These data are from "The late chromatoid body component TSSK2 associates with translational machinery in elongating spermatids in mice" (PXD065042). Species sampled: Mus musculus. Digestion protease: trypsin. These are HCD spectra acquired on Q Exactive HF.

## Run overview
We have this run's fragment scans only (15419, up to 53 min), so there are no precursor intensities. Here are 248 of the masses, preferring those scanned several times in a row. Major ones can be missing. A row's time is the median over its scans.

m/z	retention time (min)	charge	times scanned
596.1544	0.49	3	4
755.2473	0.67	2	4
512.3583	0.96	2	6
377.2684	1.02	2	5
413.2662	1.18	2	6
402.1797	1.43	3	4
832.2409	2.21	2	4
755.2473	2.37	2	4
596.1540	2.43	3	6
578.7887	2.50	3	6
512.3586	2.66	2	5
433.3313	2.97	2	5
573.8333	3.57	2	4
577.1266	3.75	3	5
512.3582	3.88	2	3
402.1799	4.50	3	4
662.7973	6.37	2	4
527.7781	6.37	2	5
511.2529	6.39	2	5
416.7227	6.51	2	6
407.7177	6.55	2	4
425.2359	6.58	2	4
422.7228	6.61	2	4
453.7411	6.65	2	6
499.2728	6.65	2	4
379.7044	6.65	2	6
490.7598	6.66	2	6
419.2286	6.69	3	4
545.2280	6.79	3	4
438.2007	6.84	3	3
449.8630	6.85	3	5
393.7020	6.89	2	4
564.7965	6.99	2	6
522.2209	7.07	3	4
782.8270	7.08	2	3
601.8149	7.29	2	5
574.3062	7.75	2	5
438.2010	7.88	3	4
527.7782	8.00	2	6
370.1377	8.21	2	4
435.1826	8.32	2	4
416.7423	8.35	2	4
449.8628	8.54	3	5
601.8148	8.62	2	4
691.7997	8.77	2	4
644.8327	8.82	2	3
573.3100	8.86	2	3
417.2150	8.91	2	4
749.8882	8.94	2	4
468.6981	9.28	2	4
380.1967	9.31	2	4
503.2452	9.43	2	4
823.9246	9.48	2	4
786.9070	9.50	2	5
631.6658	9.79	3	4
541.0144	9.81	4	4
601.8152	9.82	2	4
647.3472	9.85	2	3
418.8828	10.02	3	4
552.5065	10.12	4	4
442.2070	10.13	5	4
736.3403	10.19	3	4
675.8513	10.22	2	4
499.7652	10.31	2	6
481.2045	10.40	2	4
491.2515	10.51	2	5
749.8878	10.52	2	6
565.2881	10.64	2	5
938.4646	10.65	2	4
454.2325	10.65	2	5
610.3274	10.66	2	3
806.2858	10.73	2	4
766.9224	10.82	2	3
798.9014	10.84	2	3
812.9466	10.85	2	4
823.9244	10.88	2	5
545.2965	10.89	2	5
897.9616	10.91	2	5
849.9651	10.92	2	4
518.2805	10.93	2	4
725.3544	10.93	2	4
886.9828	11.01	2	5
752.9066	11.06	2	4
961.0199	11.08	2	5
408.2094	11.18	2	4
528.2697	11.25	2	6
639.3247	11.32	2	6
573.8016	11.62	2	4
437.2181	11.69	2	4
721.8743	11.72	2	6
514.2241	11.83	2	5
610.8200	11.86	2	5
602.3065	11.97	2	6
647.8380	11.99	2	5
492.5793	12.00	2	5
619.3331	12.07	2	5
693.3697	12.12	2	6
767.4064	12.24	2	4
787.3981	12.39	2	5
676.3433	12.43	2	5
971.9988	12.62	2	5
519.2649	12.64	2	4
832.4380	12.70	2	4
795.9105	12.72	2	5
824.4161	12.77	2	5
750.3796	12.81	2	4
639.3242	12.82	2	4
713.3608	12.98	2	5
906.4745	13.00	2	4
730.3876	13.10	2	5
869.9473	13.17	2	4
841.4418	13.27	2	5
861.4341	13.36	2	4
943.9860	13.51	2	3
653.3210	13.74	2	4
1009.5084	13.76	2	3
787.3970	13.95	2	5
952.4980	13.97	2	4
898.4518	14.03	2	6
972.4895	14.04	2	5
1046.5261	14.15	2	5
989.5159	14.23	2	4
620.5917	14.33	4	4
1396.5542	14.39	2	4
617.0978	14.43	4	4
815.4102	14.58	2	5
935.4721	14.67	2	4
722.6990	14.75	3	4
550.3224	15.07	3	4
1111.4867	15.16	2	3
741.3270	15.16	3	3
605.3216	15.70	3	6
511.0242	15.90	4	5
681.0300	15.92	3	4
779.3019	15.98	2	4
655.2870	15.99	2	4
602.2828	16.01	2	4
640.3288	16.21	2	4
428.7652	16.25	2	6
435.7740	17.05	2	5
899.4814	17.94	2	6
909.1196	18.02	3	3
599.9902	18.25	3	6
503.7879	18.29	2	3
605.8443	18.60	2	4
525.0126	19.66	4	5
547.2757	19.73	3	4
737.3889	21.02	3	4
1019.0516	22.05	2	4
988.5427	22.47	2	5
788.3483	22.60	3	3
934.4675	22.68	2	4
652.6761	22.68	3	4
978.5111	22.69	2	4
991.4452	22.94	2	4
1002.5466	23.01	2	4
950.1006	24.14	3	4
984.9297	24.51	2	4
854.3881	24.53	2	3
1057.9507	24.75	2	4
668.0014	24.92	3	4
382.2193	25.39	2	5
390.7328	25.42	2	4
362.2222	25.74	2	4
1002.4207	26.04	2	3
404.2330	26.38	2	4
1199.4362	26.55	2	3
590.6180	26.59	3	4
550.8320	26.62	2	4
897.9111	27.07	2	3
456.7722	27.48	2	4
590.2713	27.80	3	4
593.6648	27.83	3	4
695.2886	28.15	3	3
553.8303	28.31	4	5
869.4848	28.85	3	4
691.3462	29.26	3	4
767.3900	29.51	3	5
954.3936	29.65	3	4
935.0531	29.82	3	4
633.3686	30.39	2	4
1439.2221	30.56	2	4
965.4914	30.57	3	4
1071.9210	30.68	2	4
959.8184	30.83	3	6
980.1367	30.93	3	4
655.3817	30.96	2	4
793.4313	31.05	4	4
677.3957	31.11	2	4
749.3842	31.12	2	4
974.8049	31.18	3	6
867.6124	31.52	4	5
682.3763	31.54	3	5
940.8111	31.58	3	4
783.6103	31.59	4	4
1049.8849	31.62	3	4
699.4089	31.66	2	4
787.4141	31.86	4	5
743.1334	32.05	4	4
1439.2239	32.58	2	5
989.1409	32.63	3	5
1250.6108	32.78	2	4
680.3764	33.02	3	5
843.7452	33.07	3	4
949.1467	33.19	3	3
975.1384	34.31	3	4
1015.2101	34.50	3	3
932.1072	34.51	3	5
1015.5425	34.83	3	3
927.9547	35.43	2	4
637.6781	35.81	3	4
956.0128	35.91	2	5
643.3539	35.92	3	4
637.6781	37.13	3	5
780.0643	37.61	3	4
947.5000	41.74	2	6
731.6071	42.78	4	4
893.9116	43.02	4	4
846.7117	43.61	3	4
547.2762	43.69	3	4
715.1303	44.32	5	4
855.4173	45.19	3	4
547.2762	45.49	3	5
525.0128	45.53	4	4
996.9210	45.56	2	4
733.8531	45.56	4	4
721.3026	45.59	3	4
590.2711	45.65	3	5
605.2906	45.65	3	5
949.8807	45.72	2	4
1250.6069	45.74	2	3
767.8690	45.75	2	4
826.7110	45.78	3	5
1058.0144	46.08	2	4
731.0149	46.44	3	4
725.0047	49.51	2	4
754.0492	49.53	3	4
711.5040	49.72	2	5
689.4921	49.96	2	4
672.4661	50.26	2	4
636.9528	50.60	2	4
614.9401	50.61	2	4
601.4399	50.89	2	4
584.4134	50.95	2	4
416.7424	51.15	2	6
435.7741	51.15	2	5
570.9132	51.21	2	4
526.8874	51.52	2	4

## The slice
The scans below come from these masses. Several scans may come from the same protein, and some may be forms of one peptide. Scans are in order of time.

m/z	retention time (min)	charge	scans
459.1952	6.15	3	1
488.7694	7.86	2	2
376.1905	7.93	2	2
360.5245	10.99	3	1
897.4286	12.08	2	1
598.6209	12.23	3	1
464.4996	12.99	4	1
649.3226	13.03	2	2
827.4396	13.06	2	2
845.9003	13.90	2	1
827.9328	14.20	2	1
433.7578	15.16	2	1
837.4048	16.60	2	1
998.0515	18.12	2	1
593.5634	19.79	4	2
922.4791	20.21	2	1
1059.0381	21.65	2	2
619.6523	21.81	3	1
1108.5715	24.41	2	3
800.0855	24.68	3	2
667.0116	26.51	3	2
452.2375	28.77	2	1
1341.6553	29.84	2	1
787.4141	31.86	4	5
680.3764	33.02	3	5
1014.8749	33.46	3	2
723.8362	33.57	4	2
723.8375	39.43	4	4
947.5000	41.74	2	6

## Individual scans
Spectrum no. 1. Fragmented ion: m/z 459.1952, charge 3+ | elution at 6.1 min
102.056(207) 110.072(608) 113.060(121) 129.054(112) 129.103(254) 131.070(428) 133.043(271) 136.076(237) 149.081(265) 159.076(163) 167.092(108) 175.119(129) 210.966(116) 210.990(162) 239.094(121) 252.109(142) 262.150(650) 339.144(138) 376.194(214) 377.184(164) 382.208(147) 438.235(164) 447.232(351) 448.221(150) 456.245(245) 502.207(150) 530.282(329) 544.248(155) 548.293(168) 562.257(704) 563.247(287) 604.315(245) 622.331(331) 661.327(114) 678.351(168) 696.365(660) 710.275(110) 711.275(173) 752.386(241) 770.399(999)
Ion assignments: nothing assigned
Leading candidate: no confident match

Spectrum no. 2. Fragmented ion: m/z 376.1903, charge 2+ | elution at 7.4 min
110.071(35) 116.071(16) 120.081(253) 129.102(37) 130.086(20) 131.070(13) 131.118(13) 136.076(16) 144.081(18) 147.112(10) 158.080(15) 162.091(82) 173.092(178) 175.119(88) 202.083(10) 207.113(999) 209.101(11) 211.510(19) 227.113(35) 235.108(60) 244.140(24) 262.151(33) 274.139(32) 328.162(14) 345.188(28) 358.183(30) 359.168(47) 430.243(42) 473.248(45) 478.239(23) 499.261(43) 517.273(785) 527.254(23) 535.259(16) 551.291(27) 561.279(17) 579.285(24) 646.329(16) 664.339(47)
Ion assignments: 173.092 y(2); 274.139 y(3); 430.243 y(4); 517.273 y(5); 664.339 y(6); 235.108 b(2); 478.239 b(4); 579.285 b(5); 499.261 y(5)-H2O; 646.329 y(6)-H2O; 561.279 b(5)-H2O; 207.113 a(2); 551.291 a(5); 244.140 internal SR; 345.188 internal SRT; 120.081 imm. F
Leading candidate: SFSRTPG
Probability correct: 99%
From: Immunoglobulin heavy constant gamma 2A (Ighg2a, P01865) (or a close relative)

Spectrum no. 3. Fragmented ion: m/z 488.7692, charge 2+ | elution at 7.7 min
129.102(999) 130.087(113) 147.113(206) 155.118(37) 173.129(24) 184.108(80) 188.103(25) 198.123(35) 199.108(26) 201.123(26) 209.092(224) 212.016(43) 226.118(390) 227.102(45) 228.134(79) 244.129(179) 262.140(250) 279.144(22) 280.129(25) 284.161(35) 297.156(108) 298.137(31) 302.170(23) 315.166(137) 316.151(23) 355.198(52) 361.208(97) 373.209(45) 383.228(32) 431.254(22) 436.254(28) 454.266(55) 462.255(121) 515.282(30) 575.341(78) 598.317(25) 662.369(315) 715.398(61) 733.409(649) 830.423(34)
Ion assignments: 147.113 y(1); 262.140 y(2); 361.208 y(3); 462.255 y(4); 575.341 y(5); 662.369 y(6); 733.409 y(7); 431.254 y(8)²⁺; 244.129 b(2); 315.166 b(3); 515.282 b(5); 715.398 b(7); 830.423 b(8); 129.102 y(1)-H2O; 130.087 y(1)-NH3; 226.118 b(2)-H2O; 227.102 b(2)-NH3; 297.156 b(3)-H2O; 298.137 b(3)-NH3; 598.317 b(6)-H2O; 173.129 internal SL-CO; 201.123 internal SL; 284.161 internal SLT-H2O; 302.170 internal SLT; 316.151 internal TVD; 373.209 internal ASLT
Leading candidate: DKASLTVDK
Probability correct: 99%
From: Anti-acid phosphatase variable heavy chain 18 (A2MY49)

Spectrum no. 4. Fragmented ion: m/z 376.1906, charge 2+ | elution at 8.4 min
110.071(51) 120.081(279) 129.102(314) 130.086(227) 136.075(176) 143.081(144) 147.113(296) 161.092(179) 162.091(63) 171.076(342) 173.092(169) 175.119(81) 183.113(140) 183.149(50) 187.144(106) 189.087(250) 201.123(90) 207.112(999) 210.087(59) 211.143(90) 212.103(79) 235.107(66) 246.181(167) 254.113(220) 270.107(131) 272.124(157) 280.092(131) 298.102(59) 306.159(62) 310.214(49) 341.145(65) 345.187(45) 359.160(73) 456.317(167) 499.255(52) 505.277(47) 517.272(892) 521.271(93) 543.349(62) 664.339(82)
Same precursor as scan 2. The peaks in common include that scan's b(2), y(2), y(5) and y(6).
Ion assignments: 173.092 y(2); 517.272 y(5); 664.339 y(6); 235.107 b(2); 499.255 y(5)-H2O; 207.112 a(2); 345.187 internal SRT; 120.081 imm. F
Leading candidate: SFSRTPG
Probability correct: 85%
Lower-ranked matches: other (prob. 15%)
From: Immunoglobulin heavy constant gamma 2A (Ighg2a, P01865) (or a close relative)

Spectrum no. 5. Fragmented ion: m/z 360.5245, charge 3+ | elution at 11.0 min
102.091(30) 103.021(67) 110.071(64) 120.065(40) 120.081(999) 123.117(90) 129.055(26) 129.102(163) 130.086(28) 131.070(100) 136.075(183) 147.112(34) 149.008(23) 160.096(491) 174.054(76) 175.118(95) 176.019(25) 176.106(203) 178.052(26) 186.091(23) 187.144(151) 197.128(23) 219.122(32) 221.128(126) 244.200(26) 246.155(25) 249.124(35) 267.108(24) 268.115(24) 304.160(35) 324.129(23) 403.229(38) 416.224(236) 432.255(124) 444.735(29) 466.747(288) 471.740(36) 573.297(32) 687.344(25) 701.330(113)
Ion assignments: 175.118 y(1); 246.155 y(2); 416.224 y(7)²⁺; 466.747 y(8)²⁺; 249.124 b(2); 701.330 y(6)-NH3; 221.128 a(2); 120.081 imm. F
Leading candidate: FTISRDNAR
Probability correct: 95%
From: MAb 44B1 heavy chain (HC, A0A0E4B366)

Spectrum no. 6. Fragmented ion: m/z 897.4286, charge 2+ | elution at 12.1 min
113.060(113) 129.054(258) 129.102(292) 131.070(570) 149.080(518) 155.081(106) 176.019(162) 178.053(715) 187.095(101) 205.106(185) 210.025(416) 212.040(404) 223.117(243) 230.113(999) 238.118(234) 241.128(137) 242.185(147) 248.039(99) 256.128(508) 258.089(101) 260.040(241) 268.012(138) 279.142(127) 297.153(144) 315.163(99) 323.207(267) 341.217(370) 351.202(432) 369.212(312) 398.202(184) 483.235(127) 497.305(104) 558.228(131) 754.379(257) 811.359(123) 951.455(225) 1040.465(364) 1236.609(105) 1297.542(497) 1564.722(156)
Ion assignments: 230.113 y(2); 398.202 y(4); 558.228 y(5); 1040.465 y(9); 1297.542 y(11); 155.081 b(2); 256.128 b(3); 369.212 b(4); 497.305 b(5); 754.379 b(7); 1236.609 b(11); 1564.722 b(14); 238.118 b(3)-H2O; 351.202 b(4)-H2O; 341.217 a(4); 242.185 internal IK; 258.089 internal PC[Carbamidomethyl]; 483.235 internal KPC[Carbamidomethyl]P
Leading candidate: GPTIKPC[Carbamidomethyl]PPC[Carbamidomethyl]KC[Carbamidomethyl]PAPN
Probability correct: 99%
From: Immunoglobulin heavy constant gamma 2A (Ighg2a, P01865) (or a close relative)

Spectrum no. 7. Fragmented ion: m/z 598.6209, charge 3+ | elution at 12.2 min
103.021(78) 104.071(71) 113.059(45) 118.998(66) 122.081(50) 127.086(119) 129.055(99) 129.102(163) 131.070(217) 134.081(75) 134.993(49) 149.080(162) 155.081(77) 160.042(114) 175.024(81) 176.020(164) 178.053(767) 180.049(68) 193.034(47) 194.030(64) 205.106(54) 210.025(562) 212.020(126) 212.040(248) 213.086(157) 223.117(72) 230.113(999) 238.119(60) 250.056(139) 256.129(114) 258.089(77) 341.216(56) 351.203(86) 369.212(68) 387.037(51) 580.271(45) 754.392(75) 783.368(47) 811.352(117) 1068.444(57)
The same neutral mass as scan 6, in a different charge state and at about the same time. Recurring here: that scan's b(2), b(3), b(4), b(7) and y(2).
Ion assignments: 230.113 y(2); 155.081 b(2); 256.129 b(3); 369.212 b(4); 754.392 b(7); 213.086 y(2)-NH3; 238.119 b(3)-H2O; 351.203 b(4)-H2O; 127.086 a(2); 341.216 a(4)
Leading candidate: GPTIKPC[Carbamidomethyl]PPC[Carbamidomethyl]KC[Carbamidomethyl]PAPN
Probability correct: 90%
From: Immunoglobulin heavy constant gamma 2A (Ighg2a, P01865) (or a close relative)

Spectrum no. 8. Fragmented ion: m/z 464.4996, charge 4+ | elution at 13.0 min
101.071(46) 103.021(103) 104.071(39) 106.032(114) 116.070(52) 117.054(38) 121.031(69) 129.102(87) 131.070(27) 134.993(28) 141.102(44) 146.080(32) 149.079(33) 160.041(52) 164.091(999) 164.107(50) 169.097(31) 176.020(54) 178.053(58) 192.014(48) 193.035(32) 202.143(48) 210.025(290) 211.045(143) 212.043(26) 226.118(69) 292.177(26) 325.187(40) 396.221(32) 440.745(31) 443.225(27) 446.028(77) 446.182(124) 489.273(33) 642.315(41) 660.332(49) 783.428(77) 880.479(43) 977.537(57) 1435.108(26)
Ion assignments: nothing assigned
Leading candidate: no peptide assigned

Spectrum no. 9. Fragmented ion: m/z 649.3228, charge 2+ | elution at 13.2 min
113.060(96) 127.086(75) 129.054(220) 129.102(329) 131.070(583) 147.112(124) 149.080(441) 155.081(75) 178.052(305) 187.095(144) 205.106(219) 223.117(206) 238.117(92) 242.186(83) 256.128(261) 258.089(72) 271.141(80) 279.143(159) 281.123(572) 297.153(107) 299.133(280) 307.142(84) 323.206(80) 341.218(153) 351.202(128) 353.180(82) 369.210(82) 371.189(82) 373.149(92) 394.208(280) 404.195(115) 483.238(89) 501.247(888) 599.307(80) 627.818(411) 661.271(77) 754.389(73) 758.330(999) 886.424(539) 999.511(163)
Ion assignments: 147.112 y(1); 307.142 y(2); 404.195 y(3); 501.247 y(4); 661.271 y(5); 758.330 y(6); 886.424 y(7); 999.511 y(8); 599.307 y(10)²⁺; 299.133 b(3); 129.102 y(1)-H2O; 483.238 y(4)-H2O; 281.123 b(3)-H2O; 394.208 b(4)-H2O; 271.141 a(3); 242.186 internal IK; 258.089 internal PC[Carbamidomethyl]
Leading candidate: [Carbamyl]-GPTIKPC[Carbamidomethyl]PPC[Carbamidomethyl]K
Probability correct: 90%
From: Immunoglobulin heavy constant gamma 2A (Ighg2a, P01865) (or a close relative)

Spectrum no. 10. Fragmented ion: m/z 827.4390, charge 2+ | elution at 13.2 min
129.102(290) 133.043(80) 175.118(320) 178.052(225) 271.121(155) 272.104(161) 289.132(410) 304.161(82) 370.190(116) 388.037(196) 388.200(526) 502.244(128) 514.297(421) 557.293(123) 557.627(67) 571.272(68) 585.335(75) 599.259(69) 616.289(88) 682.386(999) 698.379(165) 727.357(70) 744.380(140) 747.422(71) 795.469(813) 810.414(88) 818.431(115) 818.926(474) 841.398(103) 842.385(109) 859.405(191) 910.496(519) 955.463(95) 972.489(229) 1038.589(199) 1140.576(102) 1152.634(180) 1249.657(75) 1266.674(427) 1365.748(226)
Ion assignments: 175.118 y(1); 304.161 y(2); 514.297 y(4); 585.335 y(5); 682.386 y(6); 795.469 y(7); 910.496 y(8); 1038.589 y(9); 1152.634 y(10); 1266.674 y(11); 1365.748 y(12); 747.422 y(13)²⁺; 289.132 b(2); 388.200 b(3); 502.244 b(4); 616.289 b(5); 744.380 b(6); 859.405 b(7); 972.489 b(8); 1140.576 b(10); 1249.657 y(11)-NH3; 271.121 b(2)-H2O; 272.104 b(2)-NH3; 370.190 b(3)-H2O; 599.259 b(5)-NH3; 727.357 b(6)-NH3; 841.398 b(7)-H2O; 842.385 b(7)-NH3; 955.463 b(8)-NH3; 133.043 a(1); 818.431 precursor-H2O²⁺; 818.926 precursor-NH3²⁺
Leading candidate: C[Carbamidomethyl]KVNNKDLPAPIER
Probability correct: 99%
From: Immunoglobulin heavy constant gamma 2A (Ighg2a, P01865) (or a close relative)

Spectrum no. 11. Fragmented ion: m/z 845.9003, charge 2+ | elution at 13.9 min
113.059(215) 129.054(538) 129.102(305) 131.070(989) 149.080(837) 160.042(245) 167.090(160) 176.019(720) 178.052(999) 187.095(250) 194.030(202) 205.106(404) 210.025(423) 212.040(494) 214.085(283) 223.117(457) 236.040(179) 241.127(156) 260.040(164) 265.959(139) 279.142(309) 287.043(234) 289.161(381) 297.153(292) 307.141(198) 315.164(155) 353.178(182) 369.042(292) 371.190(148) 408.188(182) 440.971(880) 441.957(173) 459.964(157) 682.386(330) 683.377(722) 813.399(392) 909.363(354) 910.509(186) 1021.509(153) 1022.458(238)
Ion assignments: 307.141 y(2); 408.188 y(3); 1021.509 y(9); 129.102 y(1)-H2O; 813.399 precursor-CH4SO²⁺
Leading candidate: FM[Oxidation]STSVGDRVSVTC[Carbamidomethyl]K as its M+1 isotope
Probability correct: 45%
Lower-ranked matches: other (prob. 55%)
From: Anti-DNA light chain (Igkv6-14, Q8VIJ0), if the peptide is right

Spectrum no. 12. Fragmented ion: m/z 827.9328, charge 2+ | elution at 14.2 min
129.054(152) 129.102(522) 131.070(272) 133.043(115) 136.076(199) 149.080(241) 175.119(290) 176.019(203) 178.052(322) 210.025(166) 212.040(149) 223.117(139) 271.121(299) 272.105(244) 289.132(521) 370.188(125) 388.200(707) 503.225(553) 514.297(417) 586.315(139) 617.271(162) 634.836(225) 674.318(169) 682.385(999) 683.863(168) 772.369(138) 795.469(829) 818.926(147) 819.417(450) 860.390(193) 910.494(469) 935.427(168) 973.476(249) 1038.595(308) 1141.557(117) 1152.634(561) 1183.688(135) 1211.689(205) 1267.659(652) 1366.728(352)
Compared with scan 10, the neutral mass is about 0.99 Da heavier. Shared peaks include scan 10's b(3), y(1), y(4), y(6), y(7), y(8), y(9) and y(10). Shifted by that mass: scan 10's b(4) to 503.225, b(5) to 617.271, b(7) to 860.390, b(8) to 973.476, b(10) to 1141.557.
Ion assignments: 175.119 y(1); 514.297 y(4); 682.385 y(6); 795.469 y(7); 910.494 y(8); 1038.595 y(9); 1152.634 y(10); 1267.659 y(11); 1366.728 y(12); 683.863 y(12)²⁺; 289.132 b(2); 388.200 b(3); 503.225 b(4); 617.271 b(5); 860.390 b(7); 973.476 b(8); 1141.557 b(10); 271.121 b(2)-H2O; 272.105 b(2)-NH3; 370.188 b(3)-H2O; 133.043 a(1); 818.926 precursor-H2O²⁺; 819.417 precursor-NH3²⁺
Leading candidate: C[Carbamidomethyl]KVN[Deamidated]NKDLPAPIER
Probability correct: 98%
From: Immunoglobulin heavy constant gamma 2A (Ighg2a, P01865) (or a close relative)

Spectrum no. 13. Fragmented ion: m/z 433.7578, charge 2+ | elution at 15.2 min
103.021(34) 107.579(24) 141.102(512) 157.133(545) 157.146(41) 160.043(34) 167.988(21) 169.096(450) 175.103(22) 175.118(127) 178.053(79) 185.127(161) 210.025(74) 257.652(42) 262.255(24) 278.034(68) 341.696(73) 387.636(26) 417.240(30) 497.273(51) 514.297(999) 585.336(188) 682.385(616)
Ion assignments: 175.118 y(1); 417.240 y(3); 514.297 y(4); 257.652 y(4)²⁺; 585.336 y(5); 682.385 y(6); 341.696 y(6)²⁺; 185.127 b(2); 497.273 y(4)-NH3; 157.133 a(2); 141.102 internal PA-CO; 169.096 internal PA
Leading candidate: ALPAPIER
Probability correct: 90%
From: a variant or close relative of Immunoglobulin heavy constant gamma 2A (Ighg2a, P01865)

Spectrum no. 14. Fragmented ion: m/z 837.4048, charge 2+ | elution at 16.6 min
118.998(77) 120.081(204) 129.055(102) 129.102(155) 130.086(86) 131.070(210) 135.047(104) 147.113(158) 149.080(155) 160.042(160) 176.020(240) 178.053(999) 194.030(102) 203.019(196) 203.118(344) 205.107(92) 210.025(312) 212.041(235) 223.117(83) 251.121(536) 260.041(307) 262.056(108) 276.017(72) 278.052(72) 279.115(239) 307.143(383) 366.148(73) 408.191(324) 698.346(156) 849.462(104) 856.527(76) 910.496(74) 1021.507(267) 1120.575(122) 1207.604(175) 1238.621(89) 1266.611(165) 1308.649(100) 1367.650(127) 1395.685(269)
Ion assignments: 147.113 y(1); 307.143 y(2); 408.191 y(3); 849.462 y(7); 1021.507 y(9); 1120.575 y(10); 1207.604 y(11); 1308.649 y(12); 1395.685 y(13); 698.346 y(13)²⁺; 279.115 b(2); 366.148 b(3); 1266.611 b(12); 1367.650 b(13); 129.102 y(1)-H2O; 130.086 y(1)-NH3; 251.121 a(2); 1238.621 a(12); 120.081 imm. F
Leading candidate: FMSTSVGDRVSVTC[Carbamidomethyl]K
Probability correct: 99%
From: Anti-DNA light chain (Igkv6-14, Q8VIJ0)

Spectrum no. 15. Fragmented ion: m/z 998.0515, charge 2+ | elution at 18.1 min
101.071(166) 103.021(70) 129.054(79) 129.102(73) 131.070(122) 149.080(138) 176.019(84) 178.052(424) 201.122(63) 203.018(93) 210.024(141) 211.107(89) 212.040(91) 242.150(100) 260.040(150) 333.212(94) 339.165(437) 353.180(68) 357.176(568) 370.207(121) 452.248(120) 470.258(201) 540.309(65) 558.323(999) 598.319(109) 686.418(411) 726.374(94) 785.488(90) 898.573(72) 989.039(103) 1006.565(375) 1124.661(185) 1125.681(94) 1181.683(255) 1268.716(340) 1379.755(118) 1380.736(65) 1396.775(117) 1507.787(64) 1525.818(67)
Ion assignments: 333.212 y(3); 558.323 y(6); 686.418 y(7); 785.488 y(8); 898.573 y(9); 1124.661 y(11); 1181.683 y(12); 1268.716 y(13); 1396.775 y(14); 357.176 b(3); 470.258 b(4); 598.319 b(5); 726.374 b(6); 129.102 y(1)-H2O; 540.309 y(6)-H2O; 1379.755 y(14)-NH3; 211.107 b(2)-H2O; 339.165 b(3)-H2O; 452.248 b(4)-H2O; 201.122 a(2); 989.039 precursor-NH3²⁺; 242.150 internal QL; 370.207 internal QLQ; 101.071 imm. Q
Leading candidate: EVQLQQSGPELVKPGASVK as its M+1 isotope
Probability correct: 90%
From: Immunoglobulin heavy variable V1-18 (Ighv1-18, A0A0A6YXN4) (or a close relative)

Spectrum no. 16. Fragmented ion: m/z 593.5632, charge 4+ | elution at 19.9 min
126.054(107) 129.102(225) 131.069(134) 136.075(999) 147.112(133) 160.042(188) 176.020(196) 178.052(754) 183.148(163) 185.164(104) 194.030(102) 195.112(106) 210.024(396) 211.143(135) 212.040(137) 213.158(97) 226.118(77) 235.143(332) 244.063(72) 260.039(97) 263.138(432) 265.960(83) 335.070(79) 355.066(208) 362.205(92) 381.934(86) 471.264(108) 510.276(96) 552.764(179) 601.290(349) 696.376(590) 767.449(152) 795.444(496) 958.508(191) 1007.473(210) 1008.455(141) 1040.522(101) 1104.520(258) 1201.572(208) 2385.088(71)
Ion assignments: 147.112 y(1); 1007.473 y(8); 1104.520 y(9); 552.764 y(9)²⁺; 1201.572 y(10); 601.290 y(10)²⁺; 471.264 b(5); 696.376 b(7); 795.444 b(8); 958.508 b(9); 129.102 y(1)-H2O; 1040.522 y(9)-CH4SO; 226.118 b(3)-H2O; 767.449 a(8); 183.148 internal LP-CO; 185.164 internal VL-CO; 195.112 internal PP; 211.143 internal LP; 213.158 internal VL; 235.143 internal VY-CO; 263.138 internal VY; 362.205 internal VYV; 136.075 imm. Y
Leading candidate: GSVRAPQVYVLPPPEEEM[Oxidation]TKK
Probability correct: 90%
From: Immunoglobulin heavy constant gamma 2A (Ighg2a, P01865) (or a close relative)

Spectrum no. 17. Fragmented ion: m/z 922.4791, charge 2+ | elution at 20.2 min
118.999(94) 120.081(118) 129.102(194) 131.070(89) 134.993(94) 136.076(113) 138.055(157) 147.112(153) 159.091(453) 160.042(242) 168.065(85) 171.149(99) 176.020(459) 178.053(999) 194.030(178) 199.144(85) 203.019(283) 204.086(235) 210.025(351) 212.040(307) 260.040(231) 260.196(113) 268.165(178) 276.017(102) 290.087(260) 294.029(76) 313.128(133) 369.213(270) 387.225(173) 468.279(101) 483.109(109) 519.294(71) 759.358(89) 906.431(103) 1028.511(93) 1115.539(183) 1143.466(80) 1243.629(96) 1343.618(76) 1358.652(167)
Ion assignments: 147.112 y(1); 260.196 y(2); 519.294 y(4); 1028.511 y(9); 1115.539 y(10); 1243.629 y(11); 1358.652 y(12); 387.225 b(4); 129.102 y(1)-H2O; 268.165 b(3)-H2O; 369.213 b(4)-H2O; 468.279 b(5)-H2O; 136.076 imm. Y
Leading candidate: ATLTVDKSSSTAYMQLK
Probability correct: 99%
From: Immunoglobulin heavy variable V1-42 (Ighv1-42, A0A0A6YY38)

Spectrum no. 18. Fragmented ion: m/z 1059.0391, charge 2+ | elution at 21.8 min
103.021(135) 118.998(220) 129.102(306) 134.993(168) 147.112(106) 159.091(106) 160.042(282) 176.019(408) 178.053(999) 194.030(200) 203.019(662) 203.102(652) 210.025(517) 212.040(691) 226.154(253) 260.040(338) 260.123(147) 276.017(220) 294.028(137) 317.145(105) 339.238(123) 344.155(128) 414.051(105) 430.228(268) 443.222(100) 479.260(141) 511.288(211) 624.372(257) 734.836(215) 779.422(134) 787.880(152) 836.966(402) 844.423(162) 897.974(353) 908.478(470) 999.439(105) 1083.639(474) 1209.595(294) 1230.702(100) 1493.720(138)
Ion assignments: 203.102 y(2); 260.123 y(3); 317.145 y(4); 430.228 y(5); 908.478 y(10); 1493.720 y(16); 339.238 b(3); 624.372 b(6); 1209.595 b(12); 787.880 b(16)²⁺; 844.423 b(17)²⁺; 479.260 internal PPGNI; 511.288 internal PKPST
Leading candidate: IPKPSTPPGSSC[Carbamidomethyl]PPGNILGGPS
Probability correct: 90%
From: Ig gamma-3 chain C region (P03987)

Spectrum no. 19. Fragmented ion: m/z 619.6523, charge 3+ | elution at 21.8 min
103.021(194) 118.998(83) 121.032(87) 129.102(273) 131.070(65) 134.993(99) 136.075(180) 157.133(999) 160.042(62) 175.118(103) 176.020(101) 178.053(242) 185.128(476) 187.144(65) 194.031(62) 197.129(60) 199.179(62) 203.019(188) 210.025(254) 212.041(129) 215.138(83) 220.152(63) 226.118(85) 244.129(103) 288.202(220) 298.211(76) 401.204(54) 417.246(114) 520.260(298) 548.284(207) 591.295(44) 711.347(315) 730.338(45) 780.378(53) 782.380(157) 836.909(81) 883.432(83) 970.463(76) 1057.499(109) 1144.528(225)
Ion assignments: 175.118 y(1); 288.202 y(2); 417.246 y(3); 548.284 y(4); 711.347 y(5); 782.380 y(6); 883.432 y(7); 970.463 y(8); 1057.499 y(9); 1144.528 y(10); 836.909 y(15)²⁺; 185.128 b(2); 298.211 b(3); 157.133 a(2); 187.144 internal LT-CO; 197.129 internal LT-H2O; 215.138 internal LT; 244.129 internal DK; 401.204 internal LTAD; 136.075 imm. Y
Leading candidate: AILTADKSSSTAYMELR
Probability correct: 99%
From: Immunoglobulin heavy variable 1-15 (Ighv1-15, A0A0A6YXA5)

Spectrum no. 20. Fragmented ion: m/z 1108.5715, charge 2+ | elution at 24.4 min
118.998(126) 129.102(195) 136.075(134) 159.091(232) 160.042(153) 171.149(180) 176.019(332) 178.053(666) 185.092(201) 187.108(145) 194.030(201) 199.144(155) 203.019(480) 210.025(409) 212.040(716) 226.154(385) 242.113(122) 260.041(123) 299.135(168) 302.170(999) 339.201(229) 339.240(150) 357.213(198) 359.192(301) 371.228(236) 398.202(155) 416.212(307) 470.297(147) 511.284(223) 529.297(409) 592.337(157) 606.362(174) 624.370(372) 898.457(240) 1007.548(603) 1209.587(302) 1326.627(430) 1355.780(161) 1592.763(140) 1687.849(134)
Compared with scan 18, this peptide measures about 99.06 Da heavier. The peaks in common include scan 18's b(3), b(6) and b(12). Shifted by that mass: scan 18's y(2) to 302.170 (y(3) here), y(3) to 359.192 (y(4) here), y(4) to 416.212 (y(5) here), y(5) to 529.297 (y(6) here), y(10) to 1007.548 (y(11) here).
Ion assignments: 302.170 y(3); 359.192 y(4); 416.212 y(5); 529.297 y(6); 1007.548 y(11); 1592.763 y(17); 339.240 b(3); 624.370 b(6); 1209.587 b(12); 1687.849 b(17); 187.108 y(2)-H2O; 398.202 y(5)-H2O; 511.284 y(6)-H2O; 606.362 b(6)-H2O; 242.113 internal PGS; 299.135 internal GGPS
Leading candidate: IPKPSTPPGSSC[Carbamidomethyl]PPGNILGGPSV
Probability correct: 90%
From: Ig gamma-3 chain C region (P03987)

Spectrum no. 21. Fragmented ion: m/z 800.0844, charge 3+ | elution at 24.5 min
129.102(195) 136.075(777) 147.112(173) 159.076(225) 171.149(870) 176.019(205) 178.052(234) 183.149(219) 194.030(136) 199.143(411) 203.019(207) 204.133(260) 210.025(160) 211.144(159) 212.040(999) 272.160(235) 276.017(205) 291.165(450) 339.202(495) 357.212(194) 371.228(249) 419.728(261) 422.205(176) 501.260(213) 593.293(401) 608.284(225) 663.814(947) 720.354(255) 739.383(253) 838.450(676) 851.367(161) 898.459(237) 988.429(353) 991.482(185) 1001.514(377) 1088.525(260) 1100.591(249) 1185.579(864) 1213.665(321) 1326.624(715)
Ion assignments: nothing assigned
Leading candidate: no reliable match

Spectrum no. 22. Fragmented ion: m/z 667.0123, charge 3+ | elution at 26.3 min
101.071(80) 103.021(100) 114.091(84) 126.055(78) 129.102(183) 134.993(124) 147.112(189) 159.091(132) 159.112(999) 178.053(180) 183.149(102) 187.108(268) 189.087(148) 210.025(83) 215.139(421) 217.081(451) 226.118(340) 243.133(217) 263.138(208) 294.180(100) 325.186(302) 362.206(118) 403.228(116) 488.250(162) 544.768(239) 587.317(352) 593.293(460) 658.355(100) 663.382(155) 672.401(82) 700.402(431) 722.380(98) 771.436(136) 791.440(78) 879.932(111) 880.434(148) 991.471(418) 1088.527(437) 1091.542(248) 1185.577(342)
Ion assignments: nothing assigned
Leading candidate: no confident match

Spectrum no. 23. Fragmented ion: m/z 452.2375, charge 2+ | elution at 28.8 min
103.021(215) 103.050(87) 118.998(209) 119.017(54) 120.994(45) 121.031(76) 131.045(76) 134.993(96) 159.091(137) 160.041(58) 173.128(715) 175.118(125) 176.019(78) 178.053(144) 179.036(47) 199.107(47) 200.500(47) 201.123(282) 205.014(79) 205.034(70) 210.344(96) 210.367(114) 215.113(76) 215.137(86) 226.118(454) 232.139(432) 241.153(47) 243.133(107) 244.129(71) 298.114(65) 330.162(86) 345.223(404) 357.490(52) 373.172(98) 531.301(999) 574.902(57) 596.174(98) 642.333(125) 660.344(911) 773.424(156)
Ion assignments: 175.118 y(1); 232.139 y(2); 345.223 y(3); 531.301 y(4); 660.344 y(5); 773.424 y(6); 131.045 b(1); 244.129 b(2); 373.172 b(3); 215.113 y(2)-NH3; 642.333 y(5)-H2O; 226.118 b(2)-H2O; 103.050 a(1); 215.137 internal LE-CO; 243.133 internal LE; 159.091 imm. W
Leading candidate: [Carbamyl]-SLEWIGR
Probability correct: 90%
From: Immunoglobulin heavy variable 1-37 (Ighv1-37, A0A0A6YW32)

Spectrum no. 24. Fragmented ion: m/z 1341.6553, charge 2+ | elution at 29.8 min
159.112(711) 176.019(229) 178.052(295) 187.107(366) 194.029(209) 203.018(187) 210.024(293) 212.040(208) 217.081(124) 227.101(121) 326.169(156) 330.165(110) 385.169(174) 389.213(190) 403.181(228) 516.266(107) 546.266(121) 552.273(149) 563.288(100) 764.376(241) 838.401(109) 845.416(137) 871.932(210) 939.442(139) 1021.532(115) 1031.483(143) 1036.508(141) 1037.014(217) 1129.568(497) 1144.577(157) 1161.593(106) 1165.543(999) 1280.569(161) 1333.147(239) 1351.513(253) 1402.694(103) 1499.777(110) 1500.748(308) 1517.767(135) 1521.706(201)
Ion assignments: 389.213 y(3); 552.273 y(4); 838.401 y(8); 939.442 y(9); 1165.543 y(11); 1280.569 y(12); 1521.706 y(15); 563.288 b(5); 1161.593 b(10); 1517.767 b(14); 546.266 b(5)-NH3; 845.416 b(8)-NH3; 1031.483 b(9)-NH3; 1144.577 b(10)-NH3; 1500.748 b(14)-NH3; 1333.147 precursor-NH3²⁺; 326.169 internal IDP; 385.169 internal PETG
Leading candidate: QTPVHGLEWIGAIDPETGGTAYNQK
Probability correct: 90%
From: Immunoglobulin heavy variable 1-15 (Ighv1-15, A0A0A6YXA5)

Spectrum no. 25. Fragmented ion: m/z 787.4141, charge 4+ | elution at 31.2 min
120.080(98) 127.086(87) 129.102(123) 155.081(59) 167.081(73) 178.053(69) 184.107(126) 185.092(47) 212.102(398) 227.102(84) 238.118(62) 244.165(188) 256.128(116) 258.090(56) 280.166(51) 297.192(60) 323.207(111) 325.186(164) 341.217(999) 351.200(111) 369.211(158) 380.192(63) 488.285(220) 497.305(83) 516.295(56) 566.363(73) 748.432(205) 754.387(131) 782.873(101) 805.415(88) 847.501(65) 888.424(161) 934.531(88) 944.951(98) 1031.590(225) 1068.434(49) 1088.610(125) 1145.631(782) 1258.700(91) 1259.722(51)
Against scan 6, this peptide measures about 1352.78 Da heavier. The peaks in common include scan 6's b(2), b(3), b(4), b(5) and b(7).
Ion assignments: 244.165 y(2); 341.217 y(3); 488.285 y(4); 748.432 y(6); 847.501 y(7); 934.531 y(8); 1031.590 y(9); 516.295 y(9)²⁺; 1088.610 y(10); 1145.631 y(11); 1258.700 y(12); 155.081 b(2); 256.128 b(3); 369.211 b(4); 497.305 b(5); 754.387 b(7); 782.873 b(14)²⁺; 888.424 b(16)²⁺; 944.951 b(17)²⁺; 129.102 y(1)-H2O; 323.207 y(3)-H2O; 238.118 b(3)-H2O; 351.200 b(4)-H2O; 127.086 a(2); 167.081 internal PS-H2O; 184.107 internal PN-CO; 185.092 internal PS; 212.102 internal PN; 258.090 internal PC[Carbamidomethyl]; 325.186 internal PNL; 380.192 internal PAPN; 120.080 imm. F
Leading candidate: GPTIKPC[Carbamidomethyl]PPC[Carbamidomethyl]KC[Carbamidomethyl]PAPNLLGGPSVFIFPPK
Probability correct: 99%
From: Immunoglobulin heavy constant gamma 2A (Ighg2a, P01865) (or a close relative)

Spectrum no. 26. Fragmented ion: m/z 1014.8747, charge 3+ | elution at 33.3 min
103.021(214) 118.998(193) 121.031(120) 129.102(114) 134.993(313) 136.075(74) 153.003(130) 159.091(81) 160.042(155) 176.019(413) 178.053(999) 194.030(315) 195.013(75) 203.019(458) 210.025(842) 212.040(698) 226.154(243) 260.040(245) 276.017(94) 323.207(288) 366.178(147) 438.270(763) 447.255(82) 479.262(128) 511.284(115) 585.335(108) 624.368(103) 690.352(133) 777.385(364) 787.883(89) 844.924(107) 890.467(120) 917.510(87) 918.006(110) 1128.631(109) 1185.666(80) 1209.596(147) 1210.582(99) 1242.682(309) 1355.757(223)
Compared with scan 20, the neutral mass is about 826.47 Da heavier. Shared peaks include that scan's b(6) and b(12). Shifted by that mass: scan 20's y(3) to 1128.631 (y(10) here), y(4) to 1185.666 (y(11) here), y(5) to 1242.682 (y(12) here), y(6) to 1355.757 (y(13) here).
Ion assignments: 438.270 y(4); 585.335 y(5); 1128.631 y(10); 1185.666 y(11); 1242.682 y(12); 1355.757 y(13); 917.510 y(18)²⁺; 624.368 b(6); 1209.596 b(12); 787.883 b(16)²⁺; 226.154 y(2)-H2O; 323.207 y(3)-H2O; 366.178 internal PPGN; 447.255 internal SVFI; 511.284 internal PKPST; 918.006 y(18)²⁺ M+1
Leading candidate: IPKPSTPPGSSC[Carbamidomethyl]PPGNILGGPSVFIFPPKP
Probability correct: 90%
From: Ig gamma-3 chain C region (P03987)

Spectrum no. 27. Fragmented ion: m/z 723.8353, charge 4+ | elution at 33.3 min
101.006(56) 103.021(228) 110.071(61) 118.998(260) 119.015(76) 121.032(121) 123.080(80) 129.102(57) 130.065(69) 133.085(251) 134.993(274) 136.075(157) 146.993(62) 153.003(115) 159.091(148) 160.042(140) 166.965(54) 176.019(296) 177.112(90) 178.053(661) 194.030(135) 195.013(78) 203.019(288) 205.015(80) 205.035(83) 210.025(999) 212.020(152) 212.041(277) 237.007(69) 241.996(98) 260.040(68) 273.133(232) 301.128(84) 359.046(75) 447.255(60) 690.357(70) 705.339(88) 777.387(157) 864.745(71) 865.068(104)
Ion assignments: nothing assigned
Leading candidate: none found

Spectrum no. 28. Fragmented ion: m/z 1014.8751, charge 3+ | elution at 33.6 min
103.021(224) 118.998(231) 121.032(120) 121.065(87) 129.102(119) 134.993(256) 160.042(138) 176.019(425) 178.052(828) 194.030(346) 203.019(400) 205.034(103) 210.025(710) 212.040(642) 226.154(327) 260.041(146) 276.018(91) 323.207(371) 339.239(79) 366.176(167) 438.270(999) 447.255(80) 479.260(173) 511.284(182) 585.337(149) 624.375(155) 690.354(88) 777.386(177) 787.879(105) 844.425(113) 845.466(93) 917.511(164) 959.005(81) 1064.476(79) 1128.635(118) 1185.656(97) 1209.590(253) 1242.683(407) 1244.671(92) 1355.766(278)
The same precursor as scan 26 and at about the same time. Recurring here: scan 26's b(16)²⁺, y(4), y(5), y(10), y(11), y(12), y(13) and y(18)²⁺.
Ion assignments: 438.270 y(4); 585.337 y(5); 1128.635 y(10); 1185.656 y(11); 1242.683 y(12); 1355.766 y(13); 917.511 y(18)²⁺; 339.239 b(3); 624.375 b(6); 1209.590 b(12); 787.879 b(16)²⁺; 844.425 b(17)²⁺; 226.154 y(2)-H2O; 323.207 y(3)-H2O; 366.176 internal PPGN; 447.255 internal SVFI; 479.260 internal PPGNI; 511.284 internal PKPST
Leading candidate: IPKPSTPPGSSC[Carbamidomethyl]PPGNILGGPSVFIFPPKP
Probability correct: 90%
From: Ig gamma-3 chain C region (P03987)

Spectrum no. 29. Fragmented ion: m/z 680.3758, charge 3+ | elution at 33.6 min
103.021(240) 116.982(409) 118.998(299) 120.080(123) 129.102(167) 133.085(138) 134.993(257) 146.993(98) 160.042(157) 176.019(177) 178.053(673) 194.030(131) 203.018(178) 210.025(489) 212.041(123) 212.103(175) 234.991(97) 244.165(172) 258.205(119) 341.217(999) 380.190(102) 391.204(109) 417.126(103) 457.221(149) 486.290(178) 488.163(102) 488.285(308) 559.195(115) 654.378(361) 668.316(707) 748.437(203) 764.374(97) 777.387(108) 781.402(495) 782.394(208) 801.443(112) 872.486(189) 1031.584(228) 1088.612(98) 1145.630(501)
Compared with scan 25, this peptide measures about 1107.52 Da lighter. The peaks in common include that scan's y(2), y(3), y(4), y(6), y(9), y(10) and y(11).
Ion assignments: 244.165 y(2); 341.217 y(3); 488.285 y(4); 748.437 y(6); 1031.584 y(9); 1088.612 y(10); 1145.630 y(11); 457.221 b(4); 668.316 b(6); 781.402 b(7); 391.204 b(7)²⁺; 129.102 y(1)-H2O; 764.374 b(7)-NH3; 212.103 internal PN; 380.190 internal PAPN; 120.080 imm. F
Leading candidate: KC[Carbamidomethyl]PAPNLLGGPSVFIFPPK
Probability correct: 99%
From: Immunoglobulin heavy constant gamma 2A (Ighg2a, P01865) (or a close relative)

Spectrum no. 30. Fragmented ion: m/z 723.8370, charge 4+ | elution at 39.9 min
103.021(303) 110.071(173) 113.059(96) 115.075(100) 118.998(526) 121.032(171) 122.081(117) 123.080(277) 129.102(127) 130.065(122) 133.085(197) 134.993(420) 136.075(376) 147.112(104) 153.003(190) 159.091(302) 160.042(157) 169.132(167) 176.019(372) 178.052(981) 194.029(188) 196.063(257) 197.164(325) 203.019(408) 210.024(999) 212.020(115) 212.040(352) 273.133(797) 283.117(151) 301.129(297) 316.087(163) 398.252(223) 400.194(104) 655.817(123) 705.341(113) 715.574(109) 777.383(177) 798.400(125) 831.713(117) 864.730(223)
Ion assignments: 147.112 y(1); 655.817 y(11)²⁺; 705.341 y(12)²⁺; 798.400 y(14)²⁺; 831.713 y(21)³⁺; 864.730 y(22)³⁺; 301.129 b(2); 400.194 b(3); 129.102 y(1)-H2O; 283.117 b(2)-H2O; 273.133 a(2); 110.071 imm. H; 136.075 imm. Y; 159.091 imm. W
Leading candidate: NWVERN[Deamidated]SYSC[Carbamidomethyl]SVVHEGLHNHHTTK
Probability correct: 40%
Lower-ranked matches: NWVERNSYSC[Carbamidomethyl]SVVHEGLHNHHTTK as its M+1 isotope (prob. 10%); NWVER[Deamidated]NSYSC[Carbamidomethyl]SVVHEGLHNHHTTK (prob. 5%); other (prob. 45%)
From: Immunoglobulin heavy constant gamma 2A (Ighg2a, P01865) (or a close relative), if the peptide is right

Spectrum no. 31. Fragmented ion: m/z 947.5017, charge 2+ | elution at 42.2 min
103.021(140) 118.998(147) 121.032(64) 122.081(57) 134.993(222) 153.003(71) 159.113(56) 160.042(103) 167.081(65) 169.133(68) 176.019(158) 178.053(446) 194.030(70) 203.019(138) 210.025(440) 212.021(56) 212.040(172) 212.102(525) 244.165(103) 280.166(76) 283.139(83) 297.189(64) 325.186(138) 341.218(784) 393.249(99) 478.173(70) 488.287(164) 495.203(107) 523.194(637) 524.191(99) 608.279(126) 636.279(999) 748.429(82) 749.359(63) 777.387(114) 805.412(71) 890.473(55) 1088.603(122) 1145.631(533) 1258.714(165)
Ion assignments: 244.165 y(2); 341.218 y(3); 488.287 y(4); 748.429 y(6); 1088.603 y(10); 1145.631 y(11); 1258.714 y(12); 523.194 b(5); 636.279 b(6); 749.359 b(7); 495.203 a(5); 212.102 internal GGP; 325.186 internal LGGP
Leading candidate: C[Carbamidomethyl]PAPN[Ammonia-loss]LLGGPSVFIFPPK
Probability correct: 35%
Lower-ranked matches: other (prob. 65%)
From: Immunoglobulin heavy constant gamma 2A (Ighg2a, P01865) (or a close relative), if the peptide is right

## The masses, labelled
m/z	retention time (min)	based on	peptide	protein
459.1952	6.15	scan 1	unlabelled	-
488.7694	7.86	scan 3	DKASLTVDK	Anti-acid phosphatase variable heavy chain 18 (A2MY49)
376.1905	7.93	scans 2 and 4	SFSRTPG	Ighg2a (or a close relative)
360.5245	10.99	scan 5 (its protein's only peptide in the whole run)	FTISRDNAR	MAb 44B1 heavy chain (A0A0E4B366) (rests on one peptide)
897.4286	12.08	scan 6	GPTIKPC[Carbamidomethyl]PPC[Carbamidomethyl]KC[Carbamidomethyl]PAPN	Ighg2a (or a close relative)
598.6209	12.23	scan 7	GPTIKPC[Carbamidomethyl]PPC[Carbamidomethyl]KC[Carbamidomethyl]PAPN	Ighg2a (or a close relative)
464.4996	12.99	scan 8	unlabelled	-
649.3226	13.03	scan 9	[Carbamyl]-GPTIKPC[Carbamidomethyl]PPC[Carbamidomethyl]K	Ighg2a (or a close relative)
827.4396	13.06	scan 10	C[Carbamidomethyl]KVNNKDLPAPIER	Ighg2a (or a close relative)
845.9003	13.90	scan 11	FM[Oxidation]STSVGDRVSVTC[Carbamidomethyl]K as its M+1 isotope (only a guess)	Igkv6-14, if the peptide is right
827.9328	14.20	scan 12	C[Carbamidomethyl]KVN[Deamidated]NKDLPAPIER	Ighg2a (or a close relative)
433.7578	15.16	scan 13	ALPAPIER	a variant or close relative of Ighg2a
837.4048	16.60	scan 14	FMSTSVGDRVSVTC[Carbamidomethyl]K	Igkv6-14
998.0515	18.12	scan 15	EVQLQQSGPELVKPGASVK as its M+1 isotope	Ighv1-18 (or a close relative)
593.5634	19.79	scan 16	GSVRAPQVYVLPPPEEEM[Oxidation]TKK	Ighg2a (or a close relative)
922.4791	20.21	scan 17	ATLTVDKSSSTAYMQLK	Ighv1-42
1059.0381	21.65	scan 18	IPKPSTPPGSSC[Carbamidomethyl]PPGNILGGPS	Ig gamma-3 chain C region (P03987)
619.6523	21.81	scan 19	AILTADKSSSTAYMELR	Ighv1-15
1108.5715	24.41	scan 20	IPKPSTPPGSSC[Carbamidomethyl]PPGNILGGPSV	Ig gamma-3 chain C region (P03987)
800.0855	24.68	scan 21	unlabelled	-
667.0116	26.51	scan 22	unlabelled	-
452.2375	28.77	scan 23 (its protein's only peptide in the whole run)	[Carbamyl]-SLEWIGR	Ighv1-37 (rests on one peptide)
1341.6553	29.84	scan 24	QTPVHGLEWIGAIDPETGGTAYNQK	Ighv1-15
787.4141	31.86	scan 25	GPTIKPC[Carbamidomethyl]PPC[Carbamidomethyl]KC[Carbamidomethyl]PAPNLLGGPSVFIFPPK	Ighg2a (or a close relative)
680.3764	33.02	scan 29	KC[Carbamidomethyl]PAPNLLGGPSVFIFPPK	Ighg2a (or a close relative)
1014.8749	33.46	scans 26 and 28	IPKPSTPPGSSC[Carbamidomethyl]PPGNILGGPSVFIFPPKP	Ig gamma-3 chain C region (P03987)
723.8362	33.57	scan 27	unlabelled	-
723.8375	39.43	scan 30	NWVERN[Deamidated]SYSC[Carbamidomethyl]SVVHEGLHNHHTTK (only a guess)	Ighg2a (or a close relative), if the peptide is right
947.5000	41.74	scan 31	C[Carbamidomethyl]PAPN[Ammonia-loss]LLGGPSVFIFPPK (only a guess)	Ighg2a (or a close relative), if the peptide is right

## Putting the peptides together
- Scans 2, 4, 6, 7, 9, 10, 12, 13, 16, 25 and 29: 8 peptides of Immunoglobulin heavy constant gamma 2A (Ighg2a, P01865) or of its close relatives. Scans 30 and 31 may belong here too.
- Scans 18, 20, 26 and 28: 3 peptides of Ig gamma-3 chain C region (P03987). These scans cover residues 100-129 of its 398 residues.
- Scans 19 and 24: 2 peptides of Immunoglobulin heavy variable 1-15 (Ighv1-15, A0A0A6YXA5). These scans cover residues 58-82 and 87-103 of its 117 residues.